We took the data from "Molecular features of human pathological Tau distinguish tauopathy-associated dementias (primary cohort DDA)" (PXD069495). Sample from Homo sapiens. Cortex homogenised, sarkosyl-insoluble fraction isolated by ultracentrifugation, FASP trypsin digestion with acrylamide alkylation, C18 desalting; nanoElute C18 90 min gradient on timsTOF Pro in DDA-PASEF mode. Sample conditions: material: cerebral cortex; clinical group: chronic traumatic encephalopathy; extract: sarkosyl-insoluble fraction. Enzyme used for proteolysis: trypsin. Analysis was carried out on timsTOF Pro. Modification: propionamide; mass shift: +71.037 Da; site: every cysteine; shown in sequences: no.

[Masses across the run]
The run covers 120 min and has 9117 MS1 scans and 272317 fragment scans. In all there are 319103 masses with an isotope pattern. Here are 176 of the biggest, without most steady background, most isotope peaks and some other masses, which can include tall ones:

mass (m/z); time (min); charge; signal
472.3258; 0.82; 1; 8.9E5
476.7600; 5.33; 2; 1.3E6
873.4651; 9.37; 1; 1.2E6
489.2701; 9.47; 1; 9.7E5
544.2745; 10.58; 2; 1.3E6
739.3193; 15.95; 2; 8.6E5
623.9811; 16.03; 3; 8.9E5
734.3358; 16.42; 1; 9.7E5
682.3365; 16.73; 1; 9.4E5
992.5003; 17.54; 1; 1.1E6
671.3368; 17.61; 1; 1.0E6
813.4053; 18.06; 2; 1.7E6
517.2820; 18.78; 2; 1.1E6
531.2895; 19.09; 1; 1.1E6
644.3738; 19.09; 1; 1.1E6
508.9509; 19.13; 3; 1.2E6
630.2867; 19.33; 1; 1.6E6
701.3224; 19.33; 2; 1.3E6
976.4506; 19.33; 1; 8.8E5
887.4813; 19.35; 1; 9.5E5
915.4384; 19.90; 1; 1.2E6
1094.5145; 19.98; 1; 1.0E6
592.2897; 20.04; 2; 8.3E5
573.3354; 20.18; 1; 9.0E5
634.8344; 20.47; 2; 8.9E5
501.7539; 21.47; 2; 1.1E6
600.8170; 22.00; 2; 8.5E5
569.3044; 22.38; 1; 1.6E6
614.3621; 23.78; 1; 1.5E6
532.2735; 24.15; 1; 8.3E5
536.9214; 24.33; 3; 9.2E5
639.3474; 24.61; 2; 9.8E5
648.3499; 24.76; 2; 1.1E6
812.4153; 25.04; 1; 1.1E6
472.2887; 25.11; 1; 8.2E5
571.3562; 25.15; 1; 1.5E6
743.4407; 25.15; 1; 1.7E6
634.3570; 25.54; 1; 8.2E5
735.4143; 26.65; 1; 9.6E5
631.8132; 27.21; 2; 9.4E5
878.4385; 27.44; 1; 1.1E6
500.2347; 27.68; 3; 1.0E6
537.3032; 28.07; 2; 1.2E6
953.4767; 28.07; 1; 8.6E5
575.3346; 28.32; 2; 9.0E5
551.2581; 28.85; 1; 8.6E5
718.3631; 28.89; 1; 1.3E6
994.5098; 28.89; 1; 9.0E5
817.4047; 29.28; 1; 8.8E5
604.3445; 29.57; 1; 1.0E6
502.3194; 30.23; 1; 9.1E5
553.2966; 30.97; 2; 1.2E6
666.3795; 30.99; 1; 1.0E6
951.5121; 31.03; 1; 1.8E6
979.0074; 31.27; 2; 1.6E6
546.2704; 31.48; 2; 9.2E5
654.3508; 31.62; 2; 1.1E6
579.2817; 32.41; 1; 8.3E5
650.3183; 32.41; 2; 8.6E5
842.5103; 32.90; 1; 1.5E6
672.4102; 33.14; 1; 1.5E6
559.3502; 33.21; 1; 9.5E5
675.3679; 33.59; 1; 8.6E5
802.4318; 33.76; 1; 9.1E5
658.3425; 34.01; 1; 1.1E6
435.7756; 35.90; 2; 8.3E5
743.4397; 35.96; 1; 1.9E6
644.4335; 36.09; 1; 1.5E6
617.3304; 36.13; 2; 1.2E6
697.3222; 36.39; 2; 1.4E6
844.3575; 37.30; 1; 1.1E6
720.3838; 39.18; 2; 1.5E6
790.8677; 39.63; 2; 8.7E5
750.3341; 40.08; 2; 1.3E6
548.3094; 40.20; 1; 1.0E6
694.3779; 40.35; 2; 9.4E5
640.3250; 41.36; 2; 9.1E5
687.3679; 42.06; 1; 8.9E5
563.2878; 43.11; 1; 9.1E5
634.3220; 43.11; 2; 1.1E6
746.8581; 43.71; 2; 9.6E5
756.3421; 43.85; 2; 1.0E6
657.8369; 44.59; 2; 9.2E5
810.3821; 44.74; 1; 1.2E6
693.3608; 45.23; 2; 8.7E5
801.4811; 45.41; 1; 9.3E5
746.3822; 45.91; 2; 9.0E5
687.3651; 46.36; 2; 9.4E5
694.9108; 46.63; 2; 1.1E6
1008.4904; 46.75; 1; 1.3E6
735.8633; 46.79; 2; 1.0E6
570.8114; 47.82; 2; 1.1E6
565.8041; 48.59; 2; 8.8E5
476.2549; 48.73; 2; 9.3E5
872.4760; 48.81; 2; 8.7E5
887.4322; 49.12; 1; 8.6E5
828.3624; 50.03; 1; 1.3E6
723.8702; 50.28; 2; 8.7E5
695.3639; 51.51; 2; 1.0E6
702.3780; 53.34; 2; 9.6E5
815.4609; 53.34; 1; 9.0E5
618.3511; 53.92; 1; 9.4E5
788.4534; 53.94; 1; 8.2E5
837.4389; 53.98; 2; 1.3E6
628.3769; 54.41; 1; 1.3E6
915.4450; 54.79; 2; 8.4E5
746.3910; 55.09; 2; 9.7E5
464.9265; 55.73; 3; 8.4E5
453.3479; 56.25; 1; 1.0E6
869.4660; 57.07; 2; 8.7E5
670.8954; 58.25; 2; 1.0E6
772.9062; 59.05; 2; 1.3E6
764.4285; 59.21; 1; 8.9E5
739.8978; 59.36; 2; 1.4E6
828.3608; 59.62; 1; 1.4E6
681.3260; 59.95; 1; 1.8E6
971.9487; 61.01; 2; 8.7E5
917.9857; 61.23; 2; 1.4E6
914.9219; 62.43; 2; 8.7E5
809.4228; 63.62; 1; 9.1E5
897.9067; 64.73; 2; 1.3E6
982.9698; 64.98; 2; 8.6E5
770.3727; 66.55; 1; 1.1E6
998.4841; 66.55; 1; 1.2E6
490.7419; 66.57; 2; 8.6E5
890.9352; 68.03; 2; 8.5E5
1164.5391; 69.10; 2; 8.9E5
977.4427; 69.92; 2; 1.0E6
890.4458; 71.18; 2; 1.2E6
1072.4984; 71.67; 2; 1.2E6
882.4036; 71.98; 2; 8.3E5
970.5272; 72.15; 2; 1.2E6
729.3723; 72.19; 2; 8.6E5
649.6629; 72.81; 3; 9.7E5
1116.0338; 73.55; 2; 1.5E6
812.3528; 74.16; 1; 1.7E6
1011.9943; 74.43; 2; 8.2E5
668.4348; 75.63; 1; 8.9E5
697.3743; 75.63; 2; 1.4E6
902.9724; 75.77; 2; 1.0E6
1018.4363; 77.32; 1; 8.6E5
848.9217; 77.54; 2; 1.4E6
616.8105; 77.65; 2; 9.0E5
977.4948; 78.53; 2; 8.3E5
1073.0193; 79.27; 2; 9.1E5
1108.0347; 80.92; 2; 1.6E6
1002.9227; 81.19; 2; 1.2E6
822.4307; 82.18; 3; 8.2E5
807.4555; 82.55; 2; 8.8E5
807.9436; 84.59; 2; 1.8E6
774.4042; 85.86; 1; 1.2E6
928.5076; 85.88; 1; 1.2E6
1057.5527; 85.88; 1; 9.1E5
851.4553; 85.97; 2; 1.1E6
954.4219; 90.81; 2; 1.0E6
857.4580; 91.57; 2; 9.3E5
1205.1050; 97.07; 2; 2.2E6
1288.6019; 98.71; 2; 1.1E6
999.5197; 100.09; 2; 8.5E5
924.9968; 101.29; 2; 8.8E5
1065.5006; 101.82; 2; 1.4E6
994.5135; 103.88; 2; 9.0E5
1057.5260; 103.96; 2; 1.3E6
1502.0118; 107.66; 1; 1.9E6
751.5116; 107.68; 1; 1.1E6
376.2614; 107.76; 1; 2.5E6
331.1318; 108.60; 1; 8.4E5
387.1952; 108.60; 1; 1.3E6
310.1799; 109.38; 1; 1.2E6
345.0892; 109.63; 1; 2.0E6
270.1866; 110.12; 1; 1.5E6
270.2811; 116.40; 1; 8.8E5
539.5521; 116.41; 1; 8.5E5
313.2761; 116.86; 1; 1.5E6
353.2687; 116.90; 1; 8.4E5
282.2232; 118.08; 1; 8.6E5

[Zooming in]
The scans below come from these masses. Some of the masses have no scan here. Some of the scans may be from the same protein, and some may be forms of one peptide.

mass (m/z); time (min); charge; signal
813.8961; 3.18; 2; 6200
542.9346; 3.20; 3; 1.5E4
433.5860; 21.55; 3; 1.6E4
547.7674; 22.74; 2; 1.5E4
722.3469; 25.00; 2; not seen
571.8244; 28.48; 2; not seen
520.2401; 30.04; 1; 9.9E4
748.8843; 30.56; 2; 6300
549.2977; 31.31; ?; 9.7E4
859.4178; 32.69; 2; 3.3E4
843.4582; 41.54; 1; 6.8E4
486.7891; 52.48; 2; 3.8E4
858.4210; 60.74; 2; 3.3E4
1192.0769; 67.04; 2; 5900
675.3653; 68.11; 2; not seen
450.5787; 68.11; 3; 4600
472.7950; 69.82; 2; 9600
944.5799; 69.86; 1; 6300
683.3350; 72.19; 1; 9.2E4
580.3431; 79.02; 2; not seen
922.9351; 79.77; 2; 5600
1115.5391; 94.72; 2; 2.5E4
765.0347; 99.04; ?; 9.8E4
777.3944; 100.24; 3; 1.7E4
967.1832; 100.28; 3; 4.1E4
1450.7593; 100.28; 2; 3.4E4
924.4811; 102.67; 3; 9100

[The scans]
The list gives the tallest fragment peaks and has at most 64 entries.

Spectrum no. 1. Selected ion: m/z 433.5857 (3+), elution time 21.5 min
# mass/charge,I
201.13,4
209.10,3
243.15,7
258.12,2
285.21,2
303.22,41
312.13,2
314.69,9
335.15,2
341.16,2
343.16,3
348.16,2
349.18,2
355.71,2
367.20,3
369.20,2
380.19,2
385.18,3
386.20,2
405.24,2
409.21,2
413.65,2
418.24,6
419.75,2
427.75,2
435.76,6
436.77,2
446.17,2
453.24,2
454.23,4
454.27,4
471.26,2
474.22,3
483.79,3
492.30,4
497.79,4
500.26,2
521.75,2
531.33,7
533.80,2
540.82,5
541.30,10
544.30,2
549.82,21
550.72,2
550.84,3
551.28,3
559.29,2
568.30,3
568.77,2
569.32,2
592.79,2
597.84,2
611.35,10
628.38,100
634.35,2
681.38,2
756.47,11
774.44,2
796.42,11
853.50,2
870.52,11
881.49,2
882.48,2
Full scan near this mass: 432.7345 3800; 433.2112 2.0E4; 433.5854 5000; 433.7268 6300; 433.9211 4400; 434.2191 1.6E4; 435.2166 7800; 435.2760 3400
Proposed peptides:
1) SIDLNKPIDKR: almost certain
What each peak is:
b2 201.13
internal NK 243.15
y2 303.22
y5(2+) 314.69
internal DLN 343.16
y3 418.24
y7(2+) 435.76
internal KPID 454.27
internal DLNK 471.26
y8-17(2+) 483.79
y8(2+) 492.30
y4 531.33
y9-18(2+) 540.82
y9-17(2+) 541.30
y9(2+) 549.82
y10-17(2+) 597.84
y5-17 611.35
y5 628.38
y6 756.47
y7-17 853.50
y7 870.52

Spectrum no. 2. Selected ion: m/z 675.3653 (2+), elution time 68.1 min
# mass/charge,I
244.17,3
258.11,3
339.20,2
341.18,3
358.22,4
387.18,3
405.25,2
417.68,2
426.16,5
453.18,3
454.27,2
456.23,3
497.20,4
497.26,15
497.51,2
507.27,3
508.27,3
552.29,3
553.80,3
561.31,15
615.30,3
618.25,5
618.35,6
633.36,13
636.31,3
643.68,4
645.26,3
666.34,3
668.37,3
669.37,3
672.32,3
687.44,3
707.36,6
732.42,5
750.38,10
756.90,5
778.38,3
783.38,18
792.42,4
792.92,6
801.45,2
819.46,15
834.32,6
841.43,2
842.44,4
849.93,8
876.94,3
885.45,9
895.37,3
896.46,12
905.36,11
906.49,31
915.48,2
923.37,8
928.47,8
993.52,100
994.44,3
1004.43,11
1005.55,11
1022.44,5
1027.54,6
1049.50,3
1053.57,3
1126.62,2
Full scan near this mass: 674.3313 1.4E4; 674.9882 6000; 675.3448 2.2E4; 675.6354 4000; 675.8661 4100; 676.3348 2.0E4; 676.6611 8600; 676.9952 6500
Proposed peptides:
1) DLKPIFEQFGR: more likely than not
2) DLKPLFEQFGR: less likely
The I/L forms fit the peaks equally well.
What each peak is, assuming the first:
b3-18 339.20
b4 454.27
y8(2+) 497.26
y4 507.27
y9(2+) 561.31
y5 636.31
y6 783.38
y7 896.46
y8 993.52

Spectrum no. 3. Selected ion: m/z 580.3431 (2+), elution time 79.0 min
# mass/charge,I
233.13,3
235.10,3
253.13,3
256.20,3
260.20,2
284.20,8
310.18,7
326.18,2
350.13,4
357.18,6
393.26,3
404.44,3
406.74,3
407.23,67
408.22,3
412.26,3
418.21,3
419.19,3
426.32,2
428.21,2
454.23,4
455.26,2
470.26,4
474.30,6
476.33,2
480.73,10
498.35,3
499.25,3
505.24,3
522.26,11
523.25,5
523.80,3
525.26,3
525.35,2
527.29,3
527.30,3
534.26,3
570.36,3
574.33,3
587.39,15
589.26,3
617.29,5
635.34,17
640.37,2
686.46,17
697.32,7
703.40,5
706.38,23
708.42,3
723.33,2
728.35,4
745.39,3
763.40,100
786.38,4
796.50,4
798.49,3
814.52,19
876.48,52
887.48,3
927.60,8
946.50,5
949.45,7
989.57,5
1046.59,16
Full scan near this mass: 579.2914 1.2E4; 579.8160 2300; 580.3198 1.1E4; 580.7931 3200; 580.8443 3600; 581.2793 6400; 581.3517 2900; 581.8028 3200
Proposed peptides:
1) LGLLGALDPYK: almost certain
What each peak is:
a3 256.20
b3 284.20
y2 310.18
internal GALD 357.18
y3 407.23
y4 522.26
y10(2+) 523.80
b6 525.35
y5 635.34
y6 706.38
y7-18 745.39
y7 763.40
y8 876.48
y9 989.57
y10 1046.59

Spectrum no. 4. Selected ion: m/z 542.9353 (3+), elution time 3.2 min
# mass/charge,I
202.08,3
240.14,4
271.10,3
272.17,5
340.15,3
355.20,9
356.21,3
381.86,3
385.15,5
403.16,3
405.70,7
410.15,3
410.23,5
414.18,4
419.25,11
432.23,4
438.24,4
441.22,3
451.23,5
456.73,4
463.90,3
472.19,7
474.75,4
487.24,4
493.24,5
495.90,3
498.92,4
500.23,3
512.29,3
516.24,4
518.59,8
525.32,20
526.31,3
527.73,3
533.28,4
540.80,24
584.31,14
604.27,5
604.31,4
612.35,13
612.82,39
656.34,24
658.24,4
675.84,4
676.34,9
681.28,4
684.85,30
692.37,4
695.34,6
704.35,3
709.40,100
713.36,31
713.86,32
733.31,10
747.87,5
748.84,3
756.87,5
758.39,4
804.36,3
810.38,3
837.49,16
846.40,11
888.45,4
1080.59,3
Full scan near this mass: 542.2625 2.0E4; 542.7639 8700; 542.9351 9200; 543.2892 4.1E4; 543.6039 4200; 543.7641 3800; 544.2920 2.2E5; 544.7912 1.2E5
Proposed peptides:
1) GGSGGSGSGGEKPSGPVPR: almost certain
What each peak is:
b3 202.08
y2 272.17
y7(2+) 355.20
b6-18 385.15
b6 403.16
y8(2+) 419.25
internal PSGPV 438.24
y10(2+) 512.29
y5 525.32
y11(2+) 540.80
y12(2+) 584.31
y13-17(2+) 604.31
y6 612.35
y13(2+) 612.82
y14(2+) 656.34
y15-18(2+) 675.84
y15-17(2+) 676.34
y15(2+) 684.85
y7-17 692.37
y16-18(2+) 704.35
y7 709.40
y16(2+) 713.36
y16(2+) M+1 713.86
y17-18(2+) 747.87
y17(2+) 756.87
y8 837.49
y11 1080.59

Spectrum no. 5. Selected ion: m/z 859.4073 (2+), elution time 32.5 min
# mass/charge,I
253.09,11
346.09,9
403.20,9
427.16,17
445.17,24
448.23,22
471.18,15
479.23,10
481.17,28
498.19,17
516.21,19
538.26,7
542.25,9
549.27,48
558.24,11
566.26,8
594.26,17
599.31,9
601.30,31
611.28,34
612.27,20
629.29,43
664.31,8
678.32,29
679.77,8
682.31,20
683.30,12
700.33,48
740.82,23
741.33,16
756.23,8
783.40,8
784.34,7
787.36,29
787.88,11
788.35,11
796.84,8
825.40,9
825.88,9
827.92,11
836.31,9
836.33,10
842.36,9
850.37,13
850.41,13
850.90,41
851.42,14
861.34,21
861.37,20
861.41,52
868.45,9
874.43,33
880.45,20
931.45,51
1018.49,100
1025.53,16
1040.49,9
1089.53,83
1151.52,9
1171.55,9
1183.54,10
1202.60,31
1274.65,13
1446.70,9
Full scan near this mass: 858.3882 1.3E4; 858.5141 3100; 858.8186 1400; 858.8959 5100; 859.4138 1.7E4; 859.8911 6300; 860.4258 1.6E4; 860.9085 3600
Proposed peptides:
1) SGQGDALASGPVETGPM[Oxidation]K: almost certain
What each peak is:
b5-18 427.16
b5 445.17
y4 448.23
b6-18 498.19
b6 516.21
y5 549.27
a7 601.30
b7-18 611.28
b7-17 612.27
b7 629.29
y6 678.32
b8-18 682.31
b8-17 683.30
b8 700.33
b9 787.36
parent-18(2+) 850.41
parent-17(2+) 850.90
y8 874.43
y9 931.45
y10 1018.49
y11-64 1025.53
b12 1040.49
y11 1089.53
b13-18 1151.52
y12 1202.60

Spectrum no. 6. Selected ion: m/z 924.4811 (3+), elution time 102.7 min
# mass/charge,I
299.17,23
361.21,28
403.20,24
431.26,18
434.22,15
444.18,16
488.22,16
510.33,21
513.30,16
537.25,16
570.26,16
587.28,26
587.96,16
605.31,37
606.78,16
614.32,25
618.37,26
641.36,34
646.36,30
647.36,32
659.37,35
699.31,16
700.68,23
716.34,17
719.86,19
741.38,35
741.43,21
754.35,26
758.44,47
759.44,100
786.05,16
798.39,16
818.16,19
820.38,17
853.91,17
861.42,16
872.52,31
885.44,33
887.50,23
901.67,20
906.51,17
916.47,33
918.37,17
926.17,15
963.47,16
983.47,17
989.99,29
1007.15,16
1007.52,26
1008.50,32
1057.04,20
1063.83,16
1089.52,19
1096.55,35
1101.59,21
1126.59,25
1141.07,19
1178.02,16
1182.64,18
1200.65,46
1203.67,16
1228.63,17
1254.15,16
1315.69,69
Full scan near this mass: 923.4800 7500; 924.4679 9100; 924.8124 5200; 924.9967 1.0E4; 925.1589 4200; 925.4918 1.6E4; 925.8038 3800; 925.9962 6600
Proposed peptides:
1) LLGFGSALLDNVDPNPENFVGAGIIQT: highly likely
What each peak is:
y3 361.21
b4 431.26
y5-18 513.30
internal PENFV 587.28
y7-18 641.36
b7 646.36
y7 659.37
internal PNPENF 699.31
b8-18 741.43
y8 758.44
b8 759.44
b9 872.52
y9-18 887.50
b11 1101.59
b12-18 1182.64
b12 1200.65
y12-17 1228.63
b13 1315.69

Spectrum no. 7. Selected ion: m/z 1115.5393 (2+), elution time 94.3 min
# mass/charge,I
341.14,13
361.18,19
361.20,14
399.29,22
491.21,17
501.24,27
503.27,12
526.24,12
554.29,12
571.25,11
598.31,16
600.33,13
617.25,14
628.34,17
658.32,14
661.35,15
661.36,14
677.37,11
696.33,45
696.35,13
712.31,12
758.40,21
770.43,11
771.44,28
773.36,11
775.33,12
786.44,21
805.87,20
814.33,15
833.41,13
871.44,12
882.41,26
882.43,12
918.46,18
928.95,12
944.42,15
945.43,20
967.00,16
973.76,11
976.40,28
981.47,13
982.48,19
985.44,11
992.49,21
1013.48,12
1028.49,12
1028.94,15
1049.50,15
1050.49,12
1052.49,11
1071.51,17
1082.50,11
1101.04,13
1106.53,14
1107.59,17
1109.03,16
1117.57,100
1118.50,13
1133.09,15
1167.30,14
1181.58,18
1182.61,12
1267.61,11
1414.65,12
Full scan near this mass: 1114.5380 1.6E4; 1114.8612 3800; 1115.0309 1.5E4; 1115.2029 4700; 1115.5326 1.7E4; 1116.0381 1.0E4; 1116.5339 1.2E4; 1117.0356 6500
Proposed peptides:
1) YVVTGGEDDLVTVWSFTEGR: highly likely
What each peak is:
y3 361.18
y6 696.33
y12-18(2+) 696.35
y7 882.41
y8 981.47
b10 1049.50
parent-18(2+) 1106.53
y10 1181.58

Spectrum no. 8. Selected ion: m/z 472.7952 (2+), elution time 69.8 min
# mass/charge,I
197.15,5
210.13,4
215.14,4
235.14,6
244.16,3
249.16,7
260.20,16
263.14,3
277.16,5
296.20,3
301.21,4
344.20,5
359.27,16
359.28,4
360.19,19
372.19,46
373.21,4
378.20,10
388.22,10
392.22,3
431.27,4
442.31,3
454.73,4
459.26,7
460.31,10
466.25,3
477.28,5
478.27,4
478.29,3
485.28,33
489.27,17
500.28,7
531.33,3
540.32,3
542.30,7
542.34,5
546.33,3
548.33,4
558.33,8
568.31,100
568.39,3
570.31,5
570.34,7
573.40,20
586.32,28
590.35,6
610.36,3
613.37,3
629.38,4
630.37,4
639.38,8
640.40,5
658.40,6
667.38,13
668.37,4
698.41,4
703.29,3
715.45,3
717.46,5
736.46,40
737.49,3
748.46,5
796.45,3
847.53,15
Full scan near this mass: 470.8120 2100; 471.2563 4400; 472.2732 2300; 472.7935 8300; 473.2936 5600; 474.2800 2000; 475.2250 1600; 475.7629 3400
Proposed peptides:
1) IFE[Dehydrated]LTVIK: highly likely
What each peak is:
internal LT 215.14
y2 260.20
a3 344.20
y3 359.27
b3 372.19
y4-18 442.31
y4 460.31
b4 485.28
a5 558.33
b5-18 568.31
y5 573.40
b5 586.32
b6-18 667.38

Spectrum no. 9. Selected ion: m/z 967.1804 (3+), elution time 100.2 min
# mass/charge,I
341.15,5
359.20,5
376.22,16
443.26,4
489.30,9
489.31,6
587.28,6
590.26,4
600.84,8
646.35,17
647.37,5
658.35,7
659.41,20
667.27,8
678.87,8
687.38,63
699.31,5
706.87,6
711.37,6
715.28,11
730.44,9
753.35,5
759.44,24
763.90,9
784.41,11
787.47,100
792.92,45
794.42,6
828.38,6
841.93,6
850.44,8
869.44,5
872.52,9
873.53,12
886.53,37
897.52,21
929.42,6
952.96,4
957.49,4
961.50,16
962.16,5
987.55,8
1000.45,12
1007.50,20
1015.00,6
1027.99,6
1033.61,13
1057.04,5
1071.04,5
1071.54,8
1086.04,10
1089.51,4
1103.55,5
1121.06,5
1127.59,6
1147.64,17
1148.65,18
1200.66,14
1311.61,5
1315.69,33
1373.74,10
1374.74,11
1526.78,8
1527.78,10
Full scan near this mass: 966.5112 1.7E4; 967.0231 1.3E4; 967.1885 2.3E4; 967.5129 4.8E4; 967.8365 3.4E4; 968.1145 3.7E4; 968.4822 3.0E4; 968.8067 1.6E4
Against scan 6, this peptide measures about 128.10 Da heavier. Shared peaks include scan 6's b7, b8, b9, b12 and b13. Moved by the same mass: that scan's y7 to 787.47 (y8 here), y8 to 886.53 (y9 here).
Proposed peptides:
1) LLGFGSALLDNVDPNPENFVGAGIIQTK: almost certain
What each peak is:
y3-17 359.20
y3 376.22
y4 489.30
internal PENFV 587.28
b7 646.35
y6 659.41
y13-17(2+) 678.87
y13(2+) 687.38
internal PNPENF 699.31
y7 730.44
b8 759.44
y15-17(2+) 784.41
y8 787.47
y15(2+) 792.92
y16-17(2+) 841.93
y16(2+) 850.44
b9 872.52
y9 886.53
parent-17(3+) 961.50
b10 987.55
y10 1033.61
y20(2+) 1071.04
y20(2+) M+1 1071.54
y21(2+) 1127.59
y11 1147.64
y11 M+1 1148.65
b12 1200.66
b13 1315.69
y13 1373.74
y13 M+1 1374.74
b15 1526.78
b15 M+1 1527.78

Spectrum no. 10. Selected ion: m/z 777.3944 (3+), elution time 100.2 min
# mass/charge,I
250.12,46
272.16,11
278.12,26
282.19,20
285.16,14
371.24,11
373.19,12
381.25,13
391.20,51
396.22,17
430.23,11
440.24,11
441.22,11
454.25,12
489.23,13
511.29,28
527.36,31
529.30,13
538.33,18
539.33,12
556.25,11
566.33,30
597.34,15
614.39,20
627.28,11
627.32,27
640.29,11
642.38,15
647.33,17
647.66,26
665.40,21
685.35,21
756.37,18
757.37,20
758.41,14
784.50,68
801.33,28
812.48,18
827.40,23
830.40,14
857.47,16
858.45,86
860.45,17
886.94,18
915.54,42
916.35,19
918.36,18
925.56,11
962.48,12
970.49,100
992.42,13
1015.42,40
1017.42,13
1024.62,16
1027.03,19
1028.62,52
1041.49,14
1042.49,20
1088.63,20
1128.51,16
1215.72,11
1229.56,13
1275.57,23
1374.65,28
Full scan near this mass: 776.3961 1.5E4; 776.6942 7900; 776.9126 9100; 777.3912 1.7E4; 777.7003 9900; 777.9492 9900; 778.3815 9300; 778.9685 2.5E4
Proposed peptides:
1) NYLPAINGIVFLVDCADHER: almost certain
What each peak is:
a2 250.12
b2 278.12
b3-18 373.19
b3 391.20
internal PAIN 396.22
y3 441.22
y4 556.25
internal PAINGI 566.33
y5 627.28
y17(3+) 647.33
y17(3+) M+1 647.66
y6 801.33
y7 916.35
y17(2+) 970.49
y8 1015.42
y18(2+) 1027.03
y9 1128.51
y10 1275.57
y11 1374.65

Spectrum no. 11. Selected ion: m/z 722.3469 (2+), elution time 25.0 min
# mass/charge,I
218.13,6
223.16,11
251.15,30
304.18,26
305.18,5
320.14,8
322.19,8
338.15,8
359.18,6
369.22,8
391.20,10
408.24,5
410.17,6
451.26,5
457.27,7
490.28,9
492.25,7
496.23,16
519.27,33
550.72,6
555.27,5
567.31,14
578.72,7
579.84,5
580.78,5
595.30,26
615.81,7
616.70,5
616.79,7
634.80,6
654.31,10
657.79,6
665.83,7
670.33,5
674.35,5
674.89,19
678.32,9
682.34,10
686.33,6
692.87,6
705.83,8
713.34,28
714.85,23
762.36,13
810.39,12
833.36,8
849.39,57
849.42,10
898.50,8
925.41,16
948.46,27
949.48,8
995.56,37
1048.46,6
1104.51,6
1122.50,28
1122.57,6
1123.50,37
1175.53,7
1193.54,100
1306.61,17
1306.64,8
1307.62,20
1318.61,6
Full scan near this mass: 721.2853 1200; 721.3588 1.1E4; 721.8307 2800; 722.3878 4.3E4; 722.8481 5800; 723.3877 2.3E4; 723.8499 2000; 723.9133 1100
Proposed peptides:
1) HLACVSQDGCLR: almost certain
What each peak is:
a2 223.16
b2 251.15
b3-18 304.18
b3 322.19
internal LAC 359.18
b4 496.23
y4 519.27
a5 567.31
b5 595.30
b6 682.34
parent-18(2+) 713.34
y6 762.36
b7 810.39
y7 849.39
b8 925.41
y8 948.46
y9 1122.50
y9 M+1 1123.50
y10-18 1175.53
y10 1193.54

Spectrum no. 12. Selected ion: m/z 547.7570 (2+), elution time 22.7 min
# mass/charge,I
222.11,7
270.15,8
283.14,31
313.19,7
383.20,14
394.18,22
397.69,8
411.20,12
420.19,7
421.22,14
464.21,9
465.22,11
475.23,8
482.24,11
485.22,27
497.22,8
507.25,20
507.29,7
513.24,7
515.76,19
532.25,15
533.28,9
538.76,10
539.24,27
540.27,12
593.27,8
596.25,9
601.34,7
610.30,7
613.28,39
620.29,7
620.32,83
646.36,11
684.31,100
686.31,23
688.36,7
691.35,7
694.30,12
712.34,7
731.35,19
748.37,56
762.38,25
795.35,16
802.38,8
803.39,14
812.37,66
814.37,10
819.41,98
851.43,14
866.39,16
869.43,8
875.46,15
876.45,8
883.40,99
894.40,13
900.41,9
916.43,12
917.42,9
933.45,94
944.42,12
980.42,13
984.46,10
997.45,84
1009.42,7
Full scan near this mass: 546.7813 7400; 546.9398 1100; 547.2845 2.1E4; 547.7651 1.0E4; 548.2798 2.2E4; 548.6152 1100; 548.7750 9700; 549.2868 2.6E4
Proposed peptides:
1) PNAQAQM[Oxidation]YR: almost certain
What each peak is:
b3 283.14
a4 383.20
b4-17 394.18
b4 411.20
y3-64 421.22
b5-17 465.22
b5 482.24
y3 485.22
parent-64(2+) 515.76
parent-17(2+) 539.24
b6-17 593.27
y4-17 596.25
b6 610.30
y4 613.28
y5-64 620.32
y5 684.31
y6-64 748.37
y6-17 795.35
y6 812.37
y7-64 819.41
y7-17 866.39
y7 883.40
y8-64 933.45
y8-17 980.42
y8 997.45

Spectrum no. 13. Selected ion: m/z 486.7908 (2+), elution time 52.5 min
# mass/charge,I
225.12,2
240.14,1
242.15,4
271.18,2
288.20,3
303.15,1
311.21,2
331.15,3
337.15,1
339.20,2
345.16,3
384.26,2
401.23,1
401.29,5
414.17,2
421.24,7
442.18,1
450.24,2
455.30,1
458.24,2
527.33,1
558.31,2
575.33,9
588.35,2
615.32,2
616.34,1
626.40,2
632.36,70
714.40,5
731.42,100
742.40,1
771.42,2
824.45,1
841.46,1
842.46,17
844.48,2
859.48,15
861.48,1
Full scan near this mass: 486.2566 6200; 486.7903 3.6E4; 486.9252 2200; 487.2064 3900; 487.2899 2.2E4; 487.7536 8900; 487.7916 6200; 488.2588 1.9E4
Proposed peptides:
1) LQVGCLLR: almost certain
What each peak is:
b2-17 225.12
b2 242.15
y2-17 271.18
y2 288.20
internal VGC 331.15
internal GCL 345.16
y3-17 384.26
internal CLL 401.23
y3 401.29
internal GCLL 458.24
y4-17 558.31
y4 575.33
y5-17 615.32
y5 632.36
y6-17 714.40
y6 731.42
y7-17 842.46
y7 859.48

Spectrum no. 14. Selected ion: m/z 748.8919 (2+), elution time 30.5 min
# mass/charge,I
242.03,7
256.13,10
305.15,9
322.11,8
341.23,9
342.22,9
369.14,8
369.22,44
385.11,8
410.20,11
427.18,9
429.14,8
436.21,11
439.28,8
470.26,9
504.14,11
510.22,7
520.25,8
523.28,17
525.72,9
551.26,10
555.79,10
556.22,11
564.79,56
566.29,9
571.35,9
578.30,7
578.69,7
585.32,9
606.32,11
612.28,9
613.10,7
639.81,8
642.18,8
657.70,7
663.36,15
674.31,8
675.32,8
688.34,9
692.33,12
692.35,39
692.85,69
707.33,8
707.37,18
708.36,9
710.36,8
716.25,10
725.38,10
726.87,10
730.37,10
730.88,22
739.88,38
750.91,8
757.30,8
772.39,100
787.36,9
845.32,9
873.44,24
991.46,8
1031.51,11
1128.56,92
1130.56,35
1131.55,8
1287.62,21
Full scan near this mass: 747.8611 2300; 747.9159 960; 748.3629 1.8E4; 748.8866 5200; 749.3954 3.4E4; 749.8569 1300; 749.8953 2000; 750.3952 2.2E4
Proposed peptides:
1) LPGTPGTTPPAASSSR: almost certain
What each peak is:
internal PGT 256.13
b4 369.22
internal PGTPG 410.20
y4 436.21
b6 523.28
y12-18(2+) 555.79
y12(2+) 564.79
y6 578.30
b7-18 606.32
y15(2+) 692.35
b8-18 707.37
b8 725.38
parent-18(2+) 739.88
y8 772.39
y9 873.44
y11 1031.51
y12 1128.56
b13-18 1130.56

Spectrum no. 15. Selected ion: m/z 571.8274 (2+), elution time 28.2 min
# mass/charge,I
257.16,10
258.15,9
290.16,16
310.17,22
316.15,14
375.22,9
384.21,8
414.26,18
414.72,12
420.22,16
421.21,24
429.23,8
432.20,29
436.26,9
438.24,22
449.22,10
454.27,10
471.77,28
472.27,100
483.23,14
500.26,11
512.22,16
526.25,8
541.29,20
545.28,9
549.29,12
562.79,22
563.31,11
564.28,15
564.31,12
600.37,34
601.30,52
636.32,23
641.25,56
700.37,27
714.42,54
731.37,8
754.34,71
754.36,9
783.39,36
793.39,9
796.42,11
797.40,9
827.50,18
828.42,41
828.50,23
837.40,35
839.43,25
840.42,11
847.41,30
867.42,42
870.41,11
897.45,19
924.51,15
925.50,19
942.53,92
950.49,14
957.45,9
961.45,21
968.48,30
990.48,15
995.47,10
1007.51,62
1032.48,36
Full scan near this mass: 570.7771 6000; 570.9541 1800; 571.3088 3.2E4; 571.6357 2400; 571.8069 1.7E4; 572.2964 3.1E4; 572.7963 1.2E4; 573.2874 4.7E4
Compared with scan 1, the neutral mass is about 156.10 Da lighter. Moved by the same mass, divided by the ion's charge: that scan's y5 to 472.27 (y4 here), y6 to 600.37 (y5 here), y7 to 714.42 (y6 here), y9(2+) to 471.77 (y8(2+) here).
Proposed peptides:
1) SIDLNKPIDK: almost certain
What each peak is:
b3 316.15
y3 375.22
b4 429.23
y4-18 454.27
y8(2+) 471.77
y4 472.27
b5-17 526.25
parent-17(2+) 563.31
y5 600.37
y6 714.42
y7 827.50
y8-18 924.51
y8-17 925.50
y8 942.53

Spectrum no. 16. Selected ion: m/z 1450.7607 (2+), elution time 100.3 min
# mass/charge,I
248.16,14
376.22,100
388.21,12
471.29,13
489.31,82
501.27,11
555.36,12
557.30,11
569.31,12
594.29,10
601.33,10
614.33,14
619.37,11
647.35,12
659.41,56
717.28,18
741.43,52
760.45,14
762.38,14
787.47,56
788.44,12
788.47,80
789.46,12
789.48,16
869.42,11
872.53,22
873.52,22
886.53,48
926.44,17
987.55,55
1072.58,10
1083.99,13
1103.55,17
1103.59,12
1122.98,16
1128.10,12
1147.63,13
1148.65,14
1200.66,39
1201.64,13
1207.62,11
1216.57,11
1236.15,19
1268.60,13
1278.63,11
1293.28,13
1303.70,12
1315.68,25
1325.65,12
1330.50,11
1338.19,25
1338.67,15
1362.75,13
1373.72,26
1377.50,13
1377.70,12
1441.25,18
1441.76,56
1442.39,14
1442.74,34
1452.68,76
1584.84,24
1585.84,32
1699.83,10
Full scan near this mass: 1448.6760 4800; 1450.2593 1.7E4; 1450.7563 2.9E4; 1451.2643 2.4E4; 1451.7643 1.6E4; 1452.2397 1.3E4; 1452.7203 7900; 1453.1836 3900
Proposed peptides:
1) LLGFGSALLDNVDPNPENFVGAGIIQTK at M+1: more likely than not
2) LLGFGSALLDNVDPN[Deamidated]PENFVGAGIIQTK: less likely
Either deamidation, or the instrument picked a heavier isotope.
What each peak is, assuming the first:
y2 248.16
y3 376.22
y4-18 471.29
y4 489.31
y6 659.41
b8-18 741.43
y8 787.47
y8 M+1 788.47
b9 872.53
y9 886.53
b10 987.55
y11 1147.63
b12 1200.66
b13 1315.68
y13 1373.72
parent-18(2+) 1441.25
parent-17(2+) 1441.76
y15 1584.84
y15 M+1 1585.84

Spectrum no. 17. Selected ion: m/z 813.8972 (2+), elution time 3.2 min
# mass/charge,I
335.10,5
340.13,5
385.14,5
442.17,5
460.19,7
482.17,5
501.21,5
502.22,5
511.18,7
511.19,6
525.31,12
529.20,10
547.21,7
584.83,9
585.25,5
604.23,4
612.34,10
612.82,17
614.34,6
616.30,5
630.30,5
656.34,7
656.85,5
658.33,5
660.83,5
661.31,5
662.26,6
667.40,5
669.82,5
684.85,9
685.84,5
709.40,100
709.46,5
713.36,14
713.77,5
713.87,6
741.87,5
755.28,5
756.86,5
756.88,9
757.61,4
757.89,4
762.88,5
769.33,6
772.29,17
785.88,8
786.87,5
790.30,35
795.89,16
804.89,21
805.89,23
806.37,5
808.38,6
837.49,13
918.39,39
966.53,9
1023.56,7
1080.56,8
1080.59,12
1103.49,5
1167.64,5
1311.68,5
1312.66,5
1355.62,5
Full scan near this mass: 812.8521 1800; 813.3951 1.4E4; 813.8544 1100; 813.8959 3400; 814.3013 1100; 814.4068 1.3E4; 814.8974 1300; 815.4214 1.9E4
Same neutral mass as scan 4, at another charge and at about the same time. Recurring here: that scan's y7, y8, y11, y13(2+), y14(2+), y15(2+), y16(2+) and y17(2+).
Proposed peptides:
1) GGSGGSGSGGEKPSGPVPR: almost certain
What each peak is:
b6-18 385.14
b7-18 442.17
b7 460.19
y5 525.31
b8-18 529.20
b8 547.21
b9 604.23
y6 612.34
y13(2+) 612.82
y14(2+) 656.34
y15(2+) 684.85
y7 709.40
y16(2+) 713.36
y17(2+) 756.88
b11-18 772.29
b11 790.30
parent-18(2+) 804.89
y8 837.49
b12 918.39
y9 966.53
y10 1023.56
y11 1080.59
y14 1311.68
b17 1355.62

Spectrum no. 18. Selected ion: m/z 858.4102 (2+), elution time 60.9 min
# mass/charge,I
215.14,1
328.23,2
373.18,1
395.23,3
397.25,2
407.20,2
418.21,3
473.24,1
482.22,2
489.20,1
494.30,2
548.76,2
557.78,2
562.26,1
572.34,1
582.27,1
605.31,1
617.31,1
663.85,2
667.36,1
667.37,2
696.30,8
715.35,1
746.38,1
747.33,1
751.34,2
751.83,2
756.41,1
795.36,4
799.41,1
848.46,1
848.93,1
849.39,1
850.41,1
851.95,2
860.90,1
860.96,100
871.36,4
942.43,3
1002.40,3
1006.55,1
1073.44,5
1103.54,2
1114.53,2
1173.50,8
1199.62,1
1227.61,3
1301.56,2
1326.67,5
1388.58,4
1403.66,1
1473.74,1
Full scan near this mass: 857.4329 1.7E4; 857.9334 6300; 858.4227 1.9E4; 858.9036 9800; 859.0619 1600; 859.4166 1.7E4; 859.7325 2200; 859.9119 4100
Proposed peptides:
1) TLLSQGCFVDYQDR: almost certain
What each peak is:
b2 215.14
b3 328.23
b4-18 397.25
y3 418.21
y5 696.30
y12(2+) 751.34
y12(2+) M+1 751.83
y6 795.36
parent-18(2+) 849.39
y7 942.43
y9 1173.50
y10 1301.56
y11 1388.58

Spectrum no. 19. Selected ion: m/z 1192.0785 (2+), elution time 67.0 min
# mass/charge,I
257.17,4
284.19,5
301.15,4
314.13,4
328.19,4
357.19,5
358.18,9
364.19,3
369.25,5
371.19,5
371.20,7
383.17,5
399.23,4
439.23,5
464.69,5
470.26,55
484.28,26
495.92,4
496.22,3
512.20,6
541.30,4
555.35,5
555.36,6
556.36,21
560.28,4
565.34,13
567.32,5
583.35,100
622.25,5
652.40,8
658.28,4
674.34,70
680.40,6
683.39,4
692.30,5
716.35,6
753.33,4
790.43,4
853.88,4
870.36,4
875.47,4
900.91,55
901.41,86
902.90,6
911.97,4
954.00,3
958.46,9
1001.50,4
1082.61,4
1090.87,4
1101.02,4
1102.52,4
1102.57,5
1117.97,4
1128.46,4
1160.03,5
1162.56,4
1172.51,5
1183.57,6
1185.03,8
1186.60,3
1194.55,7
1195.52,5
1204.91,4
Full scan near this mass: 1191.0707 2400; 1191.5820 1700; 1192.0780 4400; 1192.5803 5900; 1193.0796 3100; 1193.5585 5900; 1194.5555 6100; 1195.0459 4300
Proposed peptides:
1) AIVDALPPPCESACTVPTDVDK: highly likely
What each peak is:
b3 284.19
internal IVD 328.19
b4 399.23
b5 470.26
a6 555.35
b6-18 565.34
b6 583.35
y6 674.34
b7 680.40
y16(2+) 900.91
y16(2+) M+1 901.41
y10-17 1102.52
parent-17(2+) 1183.57

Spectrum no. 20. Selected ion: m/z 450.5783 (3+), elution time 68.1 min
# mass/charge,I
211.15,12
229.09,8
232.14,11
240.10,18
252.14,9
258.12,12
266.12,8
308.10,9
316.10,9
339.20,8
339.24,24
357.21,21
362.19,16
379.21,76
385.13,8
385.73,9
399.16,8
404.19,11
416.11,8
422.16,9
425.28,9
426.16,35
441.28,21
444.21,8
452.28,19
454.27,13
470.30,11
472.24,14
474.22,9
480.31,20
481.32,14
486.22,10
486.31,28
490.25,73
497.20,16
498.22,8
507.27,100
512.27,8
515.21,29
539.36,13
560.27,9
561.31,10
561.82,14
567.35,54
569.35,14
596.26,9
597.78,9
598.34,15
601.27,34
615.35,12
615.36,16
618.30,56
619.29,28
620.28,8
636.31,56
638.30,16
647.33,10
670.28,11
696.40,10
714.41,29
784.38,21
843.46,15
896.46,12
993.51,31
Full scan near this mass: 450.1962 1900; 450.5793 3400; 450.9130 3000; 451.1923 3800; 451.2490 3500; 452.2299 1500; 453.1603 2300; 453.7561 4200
Proposed peptides:
1) DLKPIFEQFGR: more likely than not
2) DLKPLFEQFGR: less likely
The I/L forms fit the peaks equally well.
What each peak is, assuming the first:
y2 232.14
b3-18 339.20
internal LKP 339.24
b3 357.21
y3-17 362.19
y3 379.21
b4 454.27
internal KPIF 486.31
y4-17 490.25
y4 507.27
a5 539.36
y9(2+) 561.31
b5 567.35
y5-18 618.30
y5-17 619.29
y5 636.31
b6-18 696.40
b6 714.41
b7 843.46
y7 896.46
y8 993.51

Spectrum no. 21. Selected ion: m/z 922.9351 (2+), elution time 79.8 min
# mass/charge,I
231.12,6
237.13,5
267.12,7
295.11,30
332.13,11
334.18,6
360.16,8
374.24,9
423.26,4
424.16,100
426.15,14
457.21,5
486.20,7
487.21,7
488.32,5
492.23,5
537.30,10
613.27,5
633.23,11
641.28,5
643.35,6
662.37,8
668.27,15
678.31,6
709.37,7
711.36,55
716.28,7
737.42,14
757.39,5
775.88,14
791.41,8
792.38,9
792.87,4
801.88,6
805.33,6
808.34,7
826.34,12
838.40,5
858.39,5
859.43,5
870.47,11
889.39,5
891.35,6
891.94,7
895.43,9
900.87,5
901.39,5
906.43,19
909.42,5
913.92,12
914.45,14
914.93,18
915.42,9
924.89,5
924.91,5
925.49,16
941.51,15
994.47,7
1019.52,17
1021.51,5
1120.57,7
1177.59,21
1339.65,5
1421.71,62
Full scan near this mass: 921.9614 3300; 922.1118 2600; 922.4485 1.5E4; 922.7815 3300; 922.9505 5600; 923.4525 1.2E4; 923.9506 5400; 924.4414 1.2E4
Proposed peptides:
1) M[Oxidation]FEPFGTIDECTVLR: almost certain
What each peak is:
a2 267.12
b2 295.11
b3-64 360.16
b3 424.16
b4-64 457.21
y4 488.32
y5 662.37
b5 668.27
y12(2+) 711.36
y13(2+) 775.88
y6 791.41
b7-18 808.34
b7 826.34
y7 906.43
parent-18(2+) 913.92
y8 1019.52
y9 1120.57
y10 1177.59
y12 1421.71

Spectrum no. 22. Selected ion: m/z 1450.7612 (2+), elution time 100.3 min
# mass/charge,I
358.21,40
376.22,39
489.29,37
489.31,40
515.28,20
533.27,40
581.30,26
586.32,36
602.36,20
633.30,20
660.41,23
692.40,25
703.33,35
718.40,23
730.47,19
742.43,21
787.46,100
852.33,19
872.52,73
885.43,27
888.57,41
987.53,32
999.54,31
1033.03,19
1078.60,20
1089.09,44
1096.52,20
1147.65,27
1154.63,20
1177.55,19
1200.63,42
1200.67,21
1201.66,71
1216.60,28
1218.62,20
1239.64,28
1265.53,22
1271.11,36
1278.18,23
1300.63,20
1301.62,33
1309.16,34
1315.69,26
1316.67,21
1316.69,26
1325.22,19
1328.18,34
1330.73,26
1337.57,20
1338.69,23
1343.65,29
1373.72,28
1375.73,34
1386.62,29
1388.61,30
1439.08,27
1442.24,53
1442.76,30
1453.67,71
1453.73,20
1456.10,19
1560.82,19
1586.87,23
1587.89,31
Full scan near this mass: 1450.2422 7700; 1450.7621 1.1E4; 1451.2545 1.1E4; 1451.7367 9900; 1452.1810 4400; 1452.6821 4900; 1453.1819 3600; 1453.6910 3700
Proposed peptides:
1) LLGFGSALLDNVDPN[Deamidated]PENFVGAGIIQTK: about even
2) LLGFGSALLDNVDPNPENFVGAGIIQTK at M+1: less likely
3) LLGFGSALLDN[Deamidated]VDPNPENFVGAGIIQTK: less likely
What each peak is, assuming the first:
y3-18 358.21
y3 376.22
y4 489.31
y8 787.46
b9 872.52
y11 1147.65
b12 1200.67
y25-17(2+) 1300.63
y25(2+) 1309.16
b13 1315.69
b13 M+1 1316.69
y13 1373.72
parent-17(2+) 1442.24

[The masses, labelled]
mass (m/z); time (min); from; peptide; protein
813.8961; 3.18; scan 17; GGSGGSGSGGEKPSGPVPR; DMWD
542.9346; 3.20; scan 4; GGSGGSGSGGEKPSGPVPR; DMWD
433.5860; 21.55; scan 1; SIDLNKPIDKR; DMWD
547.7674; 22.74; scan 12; PNAQAQM[Oxidation]YR; AP2A1
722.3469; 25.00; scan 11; HLACVSQDGCLR; DMWD
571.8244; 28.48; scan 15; SIDLNKPIDK; DMWD
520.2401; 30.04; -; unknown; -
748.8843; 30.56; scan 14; LPGTPGTTPPAASSSR; DMWD
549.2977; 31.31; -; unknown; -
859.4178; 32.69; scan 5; SGQGDALASGPVETGPM[Oxidation]K; MTOR
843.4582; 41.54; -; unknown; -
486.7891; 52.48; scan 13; LQVGCLLR; AP2A1
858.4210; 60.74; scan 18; TLLSQGCFVDYQDR; DAPK1
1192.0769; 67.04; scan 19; AIVDALPPPCESACTVPTDVDK; PPA1
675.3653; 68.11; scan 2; DLKPIFEQFGR (I or L uncertain); CELF3 (or a close relative)
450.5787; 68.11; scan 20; DLKPIFEQFGR (I or L uncertain); CELF3 (or a close relative)
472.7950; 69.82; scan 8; IFE[Dehydrated]LTVIK; CELF3
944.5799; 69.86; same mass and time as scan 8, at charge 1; IFE[Dehydrated]LTVIK; CELF3
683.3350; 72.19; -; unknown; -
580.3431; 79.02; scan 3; LGLLGALDPYK; MTOR
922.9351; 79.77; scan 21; M[Oxidation]FEPFGTIDECTVLR; CELF3
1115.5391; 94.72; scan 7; YVVTGGEDDLVTVWSFTEGR; DMWD
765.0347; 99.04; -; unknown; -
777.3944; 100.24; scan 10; NYLPAINGIVFLVDCADHER; SAR1B
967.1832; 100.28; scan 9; LLGFGSALLDNVDPNPENFVGAGIIQTK; AP2A1
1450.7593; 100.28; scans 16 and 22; LLGFGSALLDNVDPNPENFVGAGIIQTK at M+1 (uncertain); AP2A1
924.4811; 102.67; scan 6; LLGFGSALLDNVDPNPENFVGAGIIQT; AP2A1

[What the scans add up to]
- Scans 1, 4, 7, 11, 14, 15 and 17: 6 peptides of Dystrophia myotonica WD repeat-containing protein (DMWD, Q09019). These scans cover residues 148-158, 298-309, 340-359, 462-477 and 552-570 of its 674 residues.
- Scans 2, 8, 20 and 21: 3 peptides of CUGBP Elav-like family member 3 (CELF3, Q5SZQ8). These scans cover residues 22-40 and 114-128 of its 465 residues. 1 of the peptides could also come from a close relative.
- Scans 3 and 5: 2 peptides of Serine/threonine-protein kinase mTOR (MTOR, P42345). These scans cover residues 888-898 and 1239-1256 of its 2549 residues.
- Scans 6, 9, 12, 13 and 16: 4 peptides of AP-2 complex subunit alpha-1 (AP2A1, O95782). These scans cover residues 908-935, 937-944 and 947-955 of its 977 residues. Scan 22 may belong here too.